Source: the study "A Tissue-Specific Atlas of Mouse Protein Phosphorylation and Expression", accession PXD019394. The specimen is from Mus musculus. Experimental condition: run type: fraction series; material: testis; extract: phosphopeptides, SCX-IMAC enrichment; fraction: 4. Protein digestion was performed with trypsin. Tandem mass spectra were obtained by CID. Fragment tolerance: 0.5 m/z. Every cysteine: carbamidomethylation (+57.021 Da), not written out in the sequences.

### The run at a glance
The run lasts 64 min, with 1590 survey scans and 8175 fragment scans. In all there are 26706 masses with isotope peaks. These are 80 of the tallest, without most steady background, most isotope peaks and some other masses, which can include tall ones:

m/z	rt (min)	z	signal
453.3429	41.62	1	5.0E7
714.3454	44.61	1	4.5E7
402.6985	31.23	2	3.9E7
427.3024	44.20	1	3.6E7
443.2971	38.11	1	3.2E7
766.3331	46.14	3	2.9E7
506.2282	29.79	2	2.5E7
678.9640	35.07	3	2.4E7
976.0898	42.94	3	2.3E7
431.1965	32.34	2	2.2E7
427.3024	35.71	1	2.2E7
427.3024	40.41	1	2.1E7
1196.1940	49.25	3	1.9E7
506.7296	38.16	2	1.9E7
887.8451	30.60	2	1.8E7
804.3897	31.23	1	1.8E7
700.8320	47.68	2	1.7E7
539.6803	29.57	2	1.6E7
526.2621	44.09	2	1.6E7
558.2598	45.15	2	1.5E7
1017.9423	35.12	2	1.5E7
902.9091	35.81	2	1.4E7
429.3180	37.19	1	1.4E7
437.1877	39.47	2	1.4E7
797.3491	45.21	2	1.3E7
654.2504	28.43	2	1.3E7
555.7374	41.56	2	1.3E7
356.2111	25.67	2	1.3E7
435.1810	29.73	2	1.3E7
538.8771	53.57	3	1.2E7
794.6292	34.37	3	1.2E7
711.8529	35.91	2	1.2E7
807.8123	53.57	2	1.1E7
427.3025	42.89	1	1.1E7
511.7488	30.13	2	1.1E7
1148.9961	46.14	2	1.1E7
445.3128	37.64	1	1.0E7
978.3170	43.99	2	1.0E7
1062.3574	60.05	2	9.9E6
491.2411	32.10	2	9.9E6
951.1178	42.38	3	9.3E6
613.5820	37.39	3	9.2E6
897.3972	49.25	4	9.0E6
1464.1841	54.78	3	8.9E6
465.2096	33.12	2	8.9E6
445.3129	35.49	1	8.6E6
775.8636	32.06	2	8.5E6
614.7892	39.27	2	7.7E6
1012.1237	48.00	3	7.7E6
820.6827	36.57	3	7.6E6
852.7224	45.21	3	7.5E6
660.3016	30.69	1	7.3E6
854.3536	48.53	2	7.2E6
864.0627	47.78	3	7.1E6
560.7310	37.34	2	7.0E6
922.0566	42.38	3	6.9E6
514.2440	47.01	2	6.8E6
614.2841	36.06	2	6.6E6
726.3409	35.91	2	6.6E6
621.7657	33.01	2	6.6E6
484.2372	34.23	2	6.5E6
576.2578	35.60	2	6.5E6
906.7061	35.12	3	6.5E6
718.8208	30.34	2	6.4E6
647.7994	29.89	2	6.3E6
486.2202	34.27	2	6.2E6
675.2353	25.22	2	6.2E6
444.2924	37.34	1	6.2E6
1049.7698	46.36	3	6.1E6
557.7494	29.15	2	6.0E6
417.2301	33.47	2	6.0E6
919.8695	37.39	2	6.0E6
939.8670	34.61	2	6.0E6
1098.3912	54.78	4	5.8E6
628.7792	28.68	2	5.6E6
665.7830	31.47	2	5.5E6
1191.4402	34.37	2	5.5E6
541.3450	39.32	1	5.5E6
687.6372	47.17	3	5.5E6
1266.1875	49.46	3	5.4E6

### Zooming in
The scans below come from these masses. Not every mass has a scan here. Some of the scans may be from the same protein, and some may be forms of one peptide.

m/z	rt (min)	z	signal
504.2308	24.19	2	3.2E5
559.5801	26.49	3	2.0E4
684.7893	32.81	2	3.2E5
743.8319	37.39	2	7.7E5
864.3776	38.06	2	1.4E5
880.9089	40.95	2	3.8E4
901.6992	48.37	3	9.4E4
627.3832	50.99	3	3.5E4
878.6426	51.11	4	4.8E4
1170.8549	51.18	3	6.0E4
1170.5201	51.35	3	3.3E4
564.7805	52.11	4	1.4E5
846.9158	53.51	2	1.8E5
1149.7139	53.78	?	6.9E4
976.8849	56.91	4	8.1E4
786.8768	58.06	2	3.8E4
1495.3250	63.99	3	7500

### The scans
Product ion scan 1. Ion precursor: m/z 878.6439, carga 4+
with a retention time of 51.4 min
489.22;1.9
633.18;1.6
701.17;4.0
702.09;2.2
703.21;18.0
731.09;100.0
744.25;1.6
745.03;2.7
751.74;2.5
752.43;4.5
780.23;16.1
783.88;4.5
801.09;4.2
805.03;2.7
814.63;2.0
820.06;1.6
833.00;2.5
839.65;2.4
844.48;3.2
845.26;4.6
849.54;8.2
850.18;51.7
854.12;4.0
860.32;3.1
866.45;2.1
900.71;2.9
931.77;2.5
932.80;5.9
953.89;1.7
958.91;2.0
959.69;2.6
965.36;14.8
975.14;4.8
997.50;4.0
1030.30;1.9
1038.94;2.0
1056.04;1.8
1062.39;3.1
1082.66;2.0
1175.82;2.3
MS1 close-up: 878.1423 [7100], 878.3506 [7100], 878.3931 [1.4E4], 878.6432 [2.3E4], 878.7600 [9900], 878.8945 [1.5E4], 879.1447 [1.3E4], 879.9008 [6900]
Matched peaks:
y14 2+	801.09
y15 2+	844.48
y18 2+	975.14
y20 2+	1038.94
y28 3+	965.36
Proposed sequence: ASS[Phospho]PPPPPPSS[Phospho]PSSGASSSSLSMPVSLGWRDPSR at M+2 [very low] / ASS[Phospho]PPPPPPS[Phospho]SPSSGASSSSLSMPVSLGWRDPSR at M+2 [very low] / AS[Phospho]SPPPPPPSS[Phospho]PSSGASSSSLSMPVSLGWRDPSR at M+2 [very low] / ASS[Phospho]PPPPPPSSPSS[Phospho]GASSSSLSMPVSLGWRDPSR at M+2 [very low]
Source protein: Uncharacterized protein C4orf46 homolog (Q3UUX7), if the peptide is right

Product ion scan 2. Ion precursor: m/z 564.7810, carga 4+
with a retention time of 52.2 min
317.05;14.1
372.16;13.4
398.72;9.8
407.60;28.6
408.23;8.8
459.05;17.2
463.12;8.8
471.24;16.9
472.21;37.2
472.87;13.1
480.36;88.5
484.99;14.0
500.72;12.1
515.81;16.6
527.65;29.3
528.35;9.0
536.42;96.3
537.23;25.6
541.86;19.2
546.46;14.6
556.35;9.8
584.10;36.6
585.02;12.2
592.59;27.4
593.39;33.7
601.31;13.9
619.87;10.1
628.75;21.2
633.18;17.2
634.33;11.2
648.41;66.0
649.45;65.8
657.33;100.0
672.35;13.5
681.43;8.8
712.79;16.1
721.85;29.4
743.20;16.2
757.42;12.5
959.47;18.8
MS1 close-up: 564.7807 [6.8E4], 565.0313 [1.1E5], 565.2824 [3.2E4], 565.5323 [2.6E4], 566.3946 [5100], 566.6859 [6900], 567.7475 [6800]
Matched peaks:
y5	633.18
y8	959.47
y8 2+	480.36
y11 2+	628.75
y12 2+	657.33
y13 2+	721.85
y14 2+	757.42
b4	317.05
b6	459.05
b8	601.31
b9	672.35
b10	743.20
b12 2+	472.21
b13 2+	500.72
b14 2+	536.42
y12-H2O 2+	648.41
Proposed sequence: SSAAAAAAAAAEGALLPQTPPS[Phospho]PR [moderate] / SSAAAAAAAAAEGALLPQT[Phospho]PPSPR [very low]
Source protein: Ras-specific guanine nucleotide-releasing factor RalGPS2 (Ralgps2, Q9ERD6)

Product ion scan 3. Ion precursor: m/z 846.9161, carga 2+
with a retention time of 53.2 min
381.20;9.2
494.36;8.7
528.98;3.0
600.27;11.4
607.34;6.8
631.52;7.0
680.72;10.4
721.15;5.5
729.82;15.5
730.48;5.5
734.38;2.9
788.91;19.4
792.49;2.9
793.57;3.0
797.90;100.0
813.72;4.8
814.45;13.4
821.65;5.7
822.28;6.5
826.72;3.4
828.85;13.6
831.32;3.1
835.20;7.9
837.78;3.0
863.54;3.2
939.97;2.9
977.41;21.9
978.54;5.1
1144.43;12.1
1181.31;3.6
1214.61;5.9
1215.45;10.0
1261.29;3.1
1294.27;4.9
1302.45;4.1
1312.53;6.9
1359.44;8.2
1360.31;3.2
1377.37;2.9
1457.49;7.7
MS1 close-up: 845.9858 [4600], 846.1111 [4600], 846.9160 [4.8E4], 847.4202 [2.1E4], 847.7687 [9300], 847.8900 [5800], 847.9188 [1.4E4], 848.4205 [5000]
Matched peaks:
y3	381.20
y4	494.36
y5	607.34
y7	793.57
y9	977.41
y10	1144.43
y11	1215.45
y12	1302.45
y13	1359.44
y14 2+	729.82
b13	1312.53
y8-NH3	863.54
y13-H3PO4 2+	631.52
b12-H2O	1181.31
b13-H3PO4	1214.61
b14-H2O	1457.49
y13 2+ or y14-H3PO4 2+	680.72
parent-H3PO4 2+	797.90
parent-H2O 2+	837.78
y9 M+1	978.54
y13 M+1	1360.31
Proposed sequence: FSVGSAS[Phospho]PSSVLLYAK [high]
Source protein: Dihydroxyacetone phosphate acyltransferase (Gnpat, P98192)

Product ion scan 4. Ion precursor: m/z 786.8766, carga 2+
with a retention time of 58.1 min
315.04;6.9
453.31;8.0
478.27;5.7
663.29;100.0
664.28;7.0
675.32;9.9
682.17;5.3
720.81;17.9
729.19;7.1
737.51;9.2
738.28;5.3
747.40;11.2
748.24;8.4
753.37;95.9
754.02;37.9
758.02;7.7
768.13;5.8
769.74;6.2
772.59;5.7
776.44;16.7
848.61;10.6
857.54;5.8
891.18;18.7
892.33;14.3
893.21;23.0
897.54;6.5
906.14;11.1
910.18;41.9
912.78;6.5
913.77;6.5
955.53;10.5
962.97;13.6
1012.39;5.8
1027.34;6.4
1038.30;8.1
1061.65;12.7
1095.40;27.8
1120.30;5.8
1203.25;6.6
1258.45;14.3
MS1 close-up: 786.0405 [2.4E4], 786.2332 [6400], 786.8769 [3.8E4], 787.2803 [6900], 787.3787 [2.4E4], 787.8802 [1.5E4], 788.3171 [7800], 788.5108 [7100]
Matched peaks:
y3	453.31
y5	663.29
y6	776.44
y7	891.18
y8	1038.30
y9	1095.40
y10	1258.45
b3	315.04
b4	478.27
b6	682.17
b8	910.18
b10	1120.30
y12-H2O 2+	720.81
b8-NH3	893.21
b11-H3PO4	1203.25
Proposed sequence: NSLYGFDIPLT[Phospho]PR [very high]
Source protein: EF-hand calcium-binding domain-containing protein 6 (Efcab6, Q6P1E8)

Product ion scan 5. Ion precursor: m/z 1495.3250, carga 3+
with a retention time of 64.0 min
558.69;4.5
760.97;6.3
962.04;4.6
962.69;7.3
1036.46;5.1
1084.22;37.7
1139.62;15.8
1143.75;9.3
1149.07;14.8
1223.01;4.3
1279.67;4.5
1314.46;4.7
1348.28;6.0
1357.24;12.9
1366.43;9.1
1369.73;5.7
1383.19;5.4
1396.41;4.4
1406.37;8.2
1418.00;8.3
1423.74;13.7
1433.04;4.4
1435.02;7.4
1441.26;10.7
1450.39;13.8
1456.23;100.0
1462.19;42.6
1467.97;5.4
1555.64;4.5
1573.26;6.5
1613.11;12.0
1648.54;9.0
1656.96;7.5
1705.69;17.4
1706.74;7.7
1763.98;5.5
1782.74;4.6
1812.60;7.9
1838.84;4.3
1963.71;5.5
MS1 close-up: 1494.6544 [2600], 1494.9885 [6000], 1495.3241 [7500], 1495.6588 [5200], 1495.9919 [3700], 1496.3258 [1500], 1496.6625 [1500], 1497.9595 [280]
Matched peaks: nothing assigned
Proposed sequence: none found

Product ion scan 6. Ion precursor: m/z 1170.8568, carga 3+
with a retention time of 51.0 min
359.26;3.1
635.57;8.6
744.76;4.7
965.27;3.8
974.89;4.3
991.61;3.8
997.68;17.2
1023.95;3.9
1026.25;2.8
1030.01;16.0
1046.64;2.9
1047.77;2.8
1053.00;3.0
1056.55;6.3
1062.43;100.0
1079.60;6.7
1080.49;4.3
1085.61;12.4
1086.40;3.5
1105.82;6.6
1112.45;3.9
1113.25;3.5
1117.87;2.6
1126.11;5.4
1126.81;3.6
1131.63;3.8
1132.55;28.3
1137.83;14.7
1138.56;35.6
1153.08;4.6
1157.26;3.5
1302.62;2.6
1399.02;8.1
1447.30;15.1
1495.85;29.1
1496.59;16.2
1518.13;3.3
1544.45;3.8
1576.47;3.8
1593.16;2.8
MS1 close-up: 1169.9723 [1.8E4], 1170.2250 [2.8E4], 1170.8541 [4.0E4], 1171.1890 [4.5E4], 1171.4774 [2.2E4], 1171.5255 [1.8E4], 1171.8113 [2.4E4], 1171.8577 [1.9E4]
Matched peaks:
y3	359.26
y11 2+	635.57
y18 2+	974.89
y22 2+	1126.11
y27 2+	1399.02
y28 2+	1447.30
y29 2+	1495.85
y29 3+	997.68
y31 3+	1062.43
y32-H3PO4 3+	1085.61
b22-H2O 2+	1046.64
y30 3+ or y20-H2O 2+	1030.01
parent-H3PO4 3+	1137.83
Proposed sequence: ASS[Phospho]PPPPPPSS[Phospho]PSSGASSSSLSMPVSLGWRDPSR at M+1 [low] / AS[Phospho]SPPPPPPSS[Phospho]PSSGASSSSLSMPVSLGWRDPSR at M+1 [very low] / ASS[Phospho]PPPPPPS[Phospho]SPSSGASSSSLSMPVSLGWRDPSR at M+1 [very low]
Source protein: Uncharacterized protein C4orf46 homolog (Q3UUX7), if the peptide is right

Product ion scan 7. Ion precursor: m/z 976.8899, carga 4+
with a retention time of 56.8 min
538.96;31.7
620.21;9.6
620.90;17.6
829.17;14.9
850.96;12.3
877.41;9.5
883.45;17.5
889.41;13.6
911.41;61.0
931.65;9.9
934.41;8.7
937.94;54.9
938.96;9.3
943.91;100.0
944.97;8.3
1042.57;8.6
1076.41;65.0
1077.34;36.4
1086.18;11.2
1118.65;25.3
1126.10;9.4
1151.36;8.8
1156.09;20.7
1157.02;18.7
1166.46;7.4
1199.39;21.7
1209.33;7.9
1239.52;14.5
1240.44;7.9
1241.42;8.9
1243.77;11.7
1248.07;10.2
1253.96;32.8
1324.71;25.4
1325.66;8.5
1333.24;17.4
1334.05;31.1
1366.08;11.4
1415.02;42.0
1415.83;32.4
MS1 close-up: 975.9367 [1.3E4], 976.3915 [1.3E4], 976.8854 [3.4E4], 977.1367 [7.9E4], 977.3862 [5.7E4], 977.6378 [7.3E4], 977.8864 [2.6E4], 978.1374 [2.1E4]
Matched peaks: nothing assigned
Proposed sequence: unidentified

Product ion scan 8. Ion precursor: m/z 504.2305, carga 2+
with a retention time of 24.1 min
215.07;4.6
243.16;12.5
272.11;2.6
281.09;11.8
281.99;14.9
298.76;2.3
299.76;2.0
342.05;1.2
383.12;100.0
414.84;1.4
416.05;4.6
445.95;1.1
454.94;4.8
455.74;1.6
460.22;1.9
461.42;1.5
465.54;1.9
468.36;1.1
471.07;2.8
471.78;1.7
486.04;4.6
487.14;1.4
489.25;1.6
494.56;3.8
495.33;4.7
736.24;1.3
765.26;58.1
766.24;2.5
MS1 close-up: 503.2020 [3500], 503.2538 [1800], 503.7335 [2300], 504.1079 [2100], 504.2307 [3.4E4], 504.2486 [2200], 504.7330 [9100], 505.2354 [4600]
Matched peaks:
y2	272.11
y7	765.26
y7 2+	383.12
b2	243.16
a2	215.07
parent-H2O 2+	495.33
y7 M+1	766.24
Proposed sequence: IEPGAST[Phospho]PR [low] / IEPGAS[Phospho]TPR [low]
Source protein: Ras-specific guanine nucleotide-releasing factor RalGPS2 (Ralgps2, Q9ERD6)

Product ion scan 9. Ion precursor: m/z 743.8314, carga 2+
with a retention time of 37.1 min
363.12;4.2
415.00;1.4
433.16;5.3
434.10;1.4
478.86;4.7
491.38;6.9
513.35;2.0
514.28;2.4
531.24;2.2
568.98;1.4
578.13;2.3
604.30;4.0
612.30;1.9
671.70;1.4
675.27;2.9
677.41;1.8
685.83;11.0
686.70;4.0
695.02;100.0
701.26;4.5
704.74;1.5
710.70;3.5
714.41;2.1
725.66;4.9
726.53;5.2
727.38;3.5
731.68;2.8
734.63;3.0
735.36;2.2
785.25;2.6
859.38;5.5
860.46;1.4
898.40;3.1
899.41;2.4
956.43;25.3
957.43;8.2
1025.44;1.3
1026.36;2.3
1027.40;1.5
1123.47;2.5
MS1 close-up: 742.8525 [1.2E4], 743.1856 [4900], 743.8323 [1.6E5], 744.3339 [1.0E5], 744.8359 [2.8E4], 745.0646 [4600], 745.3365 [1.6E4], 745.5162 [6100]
Matched peaks:
y3	363.12
y5	604.30
y6	675.27
y8	859.38
y9	956.43
y9 2+	478.86
y10	1123.47
b4	531.24
y10-H3PO4	1025.44
y10-H3PO4 2+	513.35
b4-H3PO4	433.16
b8-H3PO4	785.25
b9-H3PO4	898.40
b10-H3PO4	1026.36
parent-H3PO4 2+	695.02
b4-H3PO4 M+1	434.10
y8 M+1	860.46
y9 M+1	957.43
b10-H3PO4 M+1	1027.40
Proposed sequence: FSES[Phospho]PPSALQTSR [very high]
Source protein: NKAP-like protein (Nkapl, Q5SZT7)

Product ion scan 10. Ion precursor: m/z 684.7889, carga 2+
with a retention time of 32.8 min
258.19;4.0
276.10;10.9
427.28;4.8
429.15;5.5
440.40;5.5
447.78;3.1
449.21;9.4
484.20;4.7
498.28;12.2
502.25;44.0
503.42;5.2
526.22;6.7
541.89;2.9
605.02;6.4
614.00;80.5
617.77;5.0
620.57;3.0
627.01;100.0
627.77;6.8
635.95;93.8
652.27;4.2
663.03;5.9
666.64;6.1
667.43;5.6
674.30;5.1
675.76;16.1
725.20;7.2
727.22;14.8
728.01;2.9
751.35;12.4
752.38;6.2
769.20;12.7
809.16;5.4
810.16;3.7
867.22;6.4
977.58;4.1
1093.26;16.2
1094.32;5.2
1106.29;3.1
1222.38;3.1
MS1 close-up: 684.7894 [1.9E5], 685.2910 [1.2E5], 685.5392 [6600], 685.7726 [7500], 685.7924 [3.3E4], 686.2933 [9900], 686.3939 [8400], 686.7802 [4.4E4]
Matched peaks:
y2	276.10
y4	502.25
y6	727.22
y7 2+	447.78
b7	867.22
b9	1093.26
b10	1222.38
y2-H2O	258.19
y4-H2O	484.20
y8-H3PO4 2+	449.21
b7-H3PO4	769.20
y8 2+ or b9-H3PO4 2+	498.28
parent-H3PO4 2+	635.95
parent-H2O 2+	675.76
y4 M+1	503.42
b9 M+1	1094.32
Proposed sequence: [Gln->pyro-Glu]-QFDTS[Phospho]PKPEEK [high]
Source protein: BCLAF1 and THRAP3 family member 3 (Bclaf3, A2AG58)

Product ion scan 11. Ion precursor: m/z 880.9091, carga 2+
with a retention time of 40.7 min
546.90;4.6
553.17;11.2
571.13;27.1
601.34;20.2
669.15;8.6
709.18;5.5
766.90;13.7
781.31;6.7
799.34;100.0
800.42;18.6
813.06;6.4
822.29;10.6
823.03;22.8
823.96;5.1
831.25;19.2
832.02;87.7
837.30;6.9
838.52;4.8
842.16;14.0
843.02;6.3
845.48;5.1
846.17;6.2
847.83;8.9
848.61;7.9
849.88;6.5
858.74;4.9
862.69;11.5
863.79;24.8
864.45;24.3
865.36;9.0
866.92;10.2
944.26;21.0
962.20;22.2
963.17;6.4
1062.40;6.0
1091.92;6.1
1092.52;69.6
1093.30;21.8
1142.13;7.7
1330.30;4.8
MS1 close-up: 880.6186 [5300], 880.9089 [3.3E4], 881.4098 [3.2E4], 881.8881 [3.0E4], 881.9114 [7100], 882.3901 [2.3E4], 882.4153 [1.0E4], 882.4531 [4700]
Matched peaks:
y5	601.34
y7	799.34
y10	1092.52
y10 2+	546.90
y14 2+	766.90
y15 2+	831.25
b6	669.15
b9	962.20
y7-H2O	781.31
y15-H2O 2+	822.29
b6-H3PO4	571.13
b9-H3PO4	864.45
b9-H2O	944.26
b11-H3PO4	1062.40
parent-H3PO4 2+	832.02
y7 M+1	800.42
b9-H3PO4 M+1	865.36
b9 M+1	963.17
Proposed sequence: VEDSGT[Phospho]PPVPTPSEIR [low] / VEDS[Phospho]GTPPVPTPSEIR [low]
Source protein: Nop2 protein (Nop2, Q99KC3)

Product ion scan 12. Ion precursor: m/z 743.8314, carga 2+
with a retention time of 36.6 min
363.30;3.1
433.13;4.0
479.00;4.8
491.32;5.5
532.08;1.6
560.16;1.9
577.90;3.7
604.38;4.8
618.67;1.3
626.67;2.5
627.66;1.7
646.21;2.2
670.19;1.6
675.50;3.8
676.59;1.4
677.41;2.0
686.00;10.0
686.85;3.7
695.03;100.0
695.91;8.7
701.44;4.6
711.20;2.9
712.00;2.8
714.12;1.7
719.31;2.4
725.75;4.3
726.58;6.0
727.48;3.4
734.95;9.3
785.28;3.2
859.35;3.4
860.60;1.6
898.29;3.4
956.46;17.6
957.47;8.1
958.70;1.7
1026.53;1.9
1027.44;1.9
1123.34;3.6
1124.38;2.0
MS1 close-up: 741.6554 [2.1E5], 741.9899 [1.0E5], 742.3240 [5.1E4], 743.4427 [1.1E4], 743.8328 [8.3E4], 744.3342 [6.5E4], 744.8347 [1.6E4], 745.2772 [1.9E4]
The same precursor as scan 9 and at about the same time. The peaks in common include scan 9's y3, y5, y6, y8, y9 and y9 2+.
Matched peaks:
y3	363.30
y4	491.32
y5	604.38
y6	675.50
y8	859.35
y9	956.46
y9 2+	479.00
y11-H3PO4 2+	577.90
b4-H3PO4	433.13
b8-H3PO4	785.28
b9-H3PO4	898.29
b10-H3PO4	1026.53
parent-H3PO4 2+	695.03
parent-H2O 2+	734.95
y6 M+1	676.59
y9 M+1	957.47
Proposed sequence: FSES[Phospho]PPSALQTSR [very high]
Source protein: NKAP-like protein (Nkapl, Q5SZT7)

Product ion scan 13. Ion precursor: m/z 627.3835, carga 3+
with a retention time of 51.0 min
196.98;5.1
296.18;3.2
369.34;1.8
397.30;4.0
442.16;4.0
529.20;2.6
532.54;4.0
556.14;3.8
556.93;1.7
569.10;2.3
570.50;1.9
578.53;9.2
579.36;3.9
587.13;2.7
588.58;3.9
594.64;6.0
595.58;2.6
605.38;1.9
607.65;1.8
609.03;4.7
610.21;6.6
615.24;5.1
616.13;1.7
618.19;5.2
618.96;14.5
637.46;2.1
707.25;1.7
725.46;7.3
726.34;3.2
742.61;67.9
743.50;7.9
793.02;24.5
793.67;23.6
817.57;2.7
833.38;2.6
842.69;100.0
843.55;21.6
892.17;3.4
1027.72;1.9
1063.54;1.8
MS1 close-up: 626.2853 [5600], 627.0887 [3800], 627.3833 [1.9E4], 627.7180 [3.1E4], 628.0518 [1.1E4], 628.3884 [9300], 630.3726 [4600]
Matched peaks:
y4	442.16
y7	725.46
y10	1063.54
y10 2+	532.54
y12 2+	637.46
y14 2+	742.61
y15 2+	793.02
y15 3+	529.20
y16 2+	842.69
y17 2+	892.17
b2	196.98
b3	296.18
b4	397.30
b8	817.57
b10	1027.72
b11 2+	578.53
y7 M+1	726.34
Proposed sequence: PVVTPLPLPLKPGEPGLR [very high]
Source protein: FK506-binding protein 15 (Fkbp15, Q6P9Q6)

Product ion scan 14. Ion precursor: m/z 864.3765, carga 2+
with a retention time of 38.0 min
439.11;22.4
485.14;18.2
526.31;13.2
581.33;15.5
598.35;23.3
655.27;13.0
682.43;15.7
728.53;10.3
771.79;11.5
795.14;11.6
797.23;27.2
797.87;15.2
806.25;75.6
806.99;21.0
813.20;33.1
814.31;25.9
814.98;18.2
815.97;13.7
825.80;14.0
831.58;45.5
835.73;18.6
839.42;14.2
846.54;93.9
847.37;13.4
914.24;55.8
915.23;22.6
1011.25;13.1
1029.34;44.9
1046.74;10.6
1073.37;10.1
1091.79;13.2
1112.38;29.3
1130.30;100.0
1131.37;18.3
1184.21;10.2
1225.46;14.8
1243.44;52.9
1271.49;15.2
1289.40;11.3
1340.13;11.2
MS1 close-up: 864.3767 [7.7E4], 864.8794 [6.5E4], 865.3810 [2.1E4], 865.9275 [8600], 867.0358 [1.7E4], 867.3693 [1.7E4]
Matched peaks:
y3	439.11
y5	655.27
y7	813.20
y8	914.24
y9	1029.34
y10	1130.30
y11	1243.44
y14 2+	771.79
b5	485.14
b6	598.35
b11	1073.37
b13	1289.40
y7-H2O	795.14
y9-H2O	1011.25
y10-H2O	1112.38
y11-H2O	1225.46
b6-NH3	581.33
b8-NH3	797.23
b13-H2O	1271.49
y8 M+1	915.23
y10 M+1	1131.37
Proposed sequence: ADANLLTDTGTESS[Phospho]PR [high]
Source protein: Exosome complex component RRP46 (Exosc5, Q9CRA8)

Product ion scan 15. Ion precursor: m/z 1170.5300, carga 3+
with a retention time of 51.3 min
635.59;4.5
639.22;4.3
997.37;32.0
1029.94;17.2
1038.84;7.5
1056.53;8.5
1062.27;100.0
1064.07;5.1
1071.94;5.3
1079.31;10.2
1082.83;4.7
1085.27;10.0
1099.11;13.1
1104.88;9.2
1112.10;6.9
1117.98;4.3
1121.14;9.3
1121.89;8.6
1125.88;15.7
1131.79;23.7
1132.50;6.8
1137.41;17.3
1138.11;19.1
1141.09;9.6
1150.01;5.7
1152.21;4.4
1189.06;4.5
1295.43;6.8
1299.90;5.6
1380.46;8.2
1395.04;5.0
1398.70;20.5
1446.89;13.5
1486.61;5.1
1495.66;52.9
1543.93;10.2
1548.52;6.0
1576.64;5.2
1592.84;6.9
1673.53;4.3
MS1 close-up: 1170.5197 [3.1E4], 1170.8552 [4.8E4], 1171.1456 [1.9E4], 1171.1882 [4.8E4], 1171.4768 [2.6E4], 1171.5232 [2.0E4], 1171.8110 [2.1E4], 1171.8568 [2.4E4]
Matched peaks:
y11 2+	635.59
y20 2+	1038.84
y21 2+	1082.83
y22 2+	1125.88
y27 2+	1398.70
y29 2+	1495.66
y31 2+	1592.84
y31 3+	1062.27
b23 2+	1121.14
b31 2+	1576.64
y29-H2O 2+	1486.61
y32-H3PO4 3+	1085.27
y33-H2O 3+	1141.09
b23-H3PO4 2+	1071.94
y30-H3PO4 3+ or y29 3+	997.37
y9-NH3 or y31-H2O 3+	1056.53
y29-H3PO4 2+ or y28 2+	1446.89
y31-H3PO4 2+ or y30 2+	1543.93
parent-H3PO4 3+	1138.11
Proposed sequence: ASS[Phospho]PPPPPPSS[Phospho]PSSGASSSSLSMPVSLGWRDPSR [very low] / AS[Phospho]SPPPPPPSS[Phospho]PSSGASSSSLSMPVSLGWRDPSR [very low] / ASS[Phospho]PPPPPPS[Phospho]SPSSGASSSSLSMPVSLGWRDPSR [very low] / ASS[Phospho]PPPPPPSSPSSGASSSSLS[Phospho]MPVSLGWRDPSR [very low]
Source protein: Uncharacterized protein C4orf46 homolog (Q3UUX7), if the peptide is right

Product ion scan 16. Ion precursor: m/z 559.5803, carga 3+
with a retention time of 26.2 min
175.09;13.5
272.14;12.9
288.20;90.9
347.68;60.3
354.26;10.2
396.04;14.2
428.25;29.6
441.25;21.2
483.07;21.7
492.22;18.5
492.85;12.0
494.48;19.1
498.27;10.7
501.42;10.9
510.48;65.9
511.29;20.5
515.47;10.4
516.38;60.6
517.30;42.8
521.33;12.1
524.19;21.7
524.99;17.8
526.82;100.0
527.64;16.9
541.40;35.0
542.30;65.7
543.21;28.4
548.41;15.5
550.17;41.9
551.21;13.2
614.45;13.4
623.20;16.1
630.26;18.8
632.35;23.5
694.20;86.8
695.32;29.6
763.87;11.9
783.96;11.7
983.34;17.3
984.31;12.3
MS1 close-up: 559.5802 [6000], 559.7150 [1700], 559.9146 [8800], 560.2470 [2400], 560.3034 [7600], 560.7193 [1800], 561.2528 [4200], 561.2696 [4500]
Matched peaks:
y1	175.09
y2	272.14
y6	694.20
y6 2+	347.68
y10 2+	524.19
y12 2+	632.35
b6	630.26
b10	983.34
b10 2+	492.22
b4-H2O	396.04
b9 2+ or y4-H3PO4	428.25
parent-H3PO4 3+	526.82
y6 M+1	695.32
b10 M+1	984.31
Proposed sequence: EQGVESPGAQPASS[Phospho]PR [moderate] / EQGVESPGAQPAS[Phospho]SPR [very low]
Source protein: Alpha-taxilin (Txlna, Q6PAM1)

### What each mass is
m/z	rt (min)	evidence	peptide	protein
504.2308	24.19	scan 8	IEPGAST[Phospho]PR (site uncertain)	Ralgps2
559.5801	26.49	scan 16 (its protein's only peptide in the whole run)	EQGVESPGAQPASS[Phospho]PR (site uncertain)	Txlna (rests on one peptide)
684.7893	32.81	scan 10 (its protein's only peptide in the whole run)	[Gln->pyro-Glu]-QFDTS[Phospho]PKPEEK	Bclaf3 (rests on one peptide)
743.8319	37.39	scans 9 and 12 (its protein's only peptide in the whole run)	FSES[Phospho]PPSALQTSR	Nkapl (rests on one peptide)
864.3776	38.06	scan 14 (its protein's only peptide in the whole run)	ADANLLTDTGTESS[Phospho]PR	Exosc5 (rests on one peptide)
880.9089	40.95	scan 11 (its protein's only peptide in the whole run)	VEDSGT[Phospho]PPVPTPSEIR (site uncertain)	Nop2 (rests on one peptide)
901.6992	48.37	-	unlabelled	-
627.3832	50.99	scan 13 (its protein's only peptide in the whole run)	PVVTPLPLPLKPGEPGLR	Fkbp15 (rests on one peptide)
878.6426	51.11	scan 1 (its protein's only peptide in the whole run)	ASS[Phospho]PPPPPPSS[Phospho]PSSGASSSSLSMPVSLGWRDPSR at M+2 (only a guess)	Uncharacterized protein C4orf46 homolog (Q3UUX7), if the peptide is right (rests on one peptide)
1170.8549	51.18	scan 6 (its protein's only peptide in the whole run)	ASS[Phospho]PPPPPPSS[Phospho]PSSGASSSSLSMPVSLGWRDPSR at M+1 (only a guess)	Uncharacterized protein C4orf46 homolog (Q3UUX7), if the peptide is right (rests on one peptide)
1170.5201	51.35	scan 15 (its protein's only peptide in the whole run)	ASS[Phospho]PPPPPPSS[Phospho]PSSGASSSSLSMPVSLGWRDPSR (only a guess)	Uncharacterized protein C4orf46 homolog (Q3UUX7), if the peptide is right (rests on one peptide)
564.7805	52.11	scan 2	SSAAAAAAAAAEGALLPQTPPS[Phospho]PR (site uncertain)	Ralgps2
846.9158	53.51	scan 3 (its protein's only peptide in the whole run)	FSVGSAS[Phospho]PSSVLLYAK	Gnpat (rests on one peptide)
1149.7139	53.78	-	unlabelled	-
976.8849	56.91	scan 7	unlabelled	-
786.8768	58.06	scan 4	NSLYGFDIPLT[Phospho]PR	Efcab6
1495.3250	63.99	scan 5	unlabelled	-

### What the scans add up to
- Scans 2 and 8: 2 peptides of Ras-specific guanine nucleotide-releasing factor RalGPS2 (Ralgps2, Q9ERD6). These scans cover residues 284-292 and 315-338 of its 590 residues.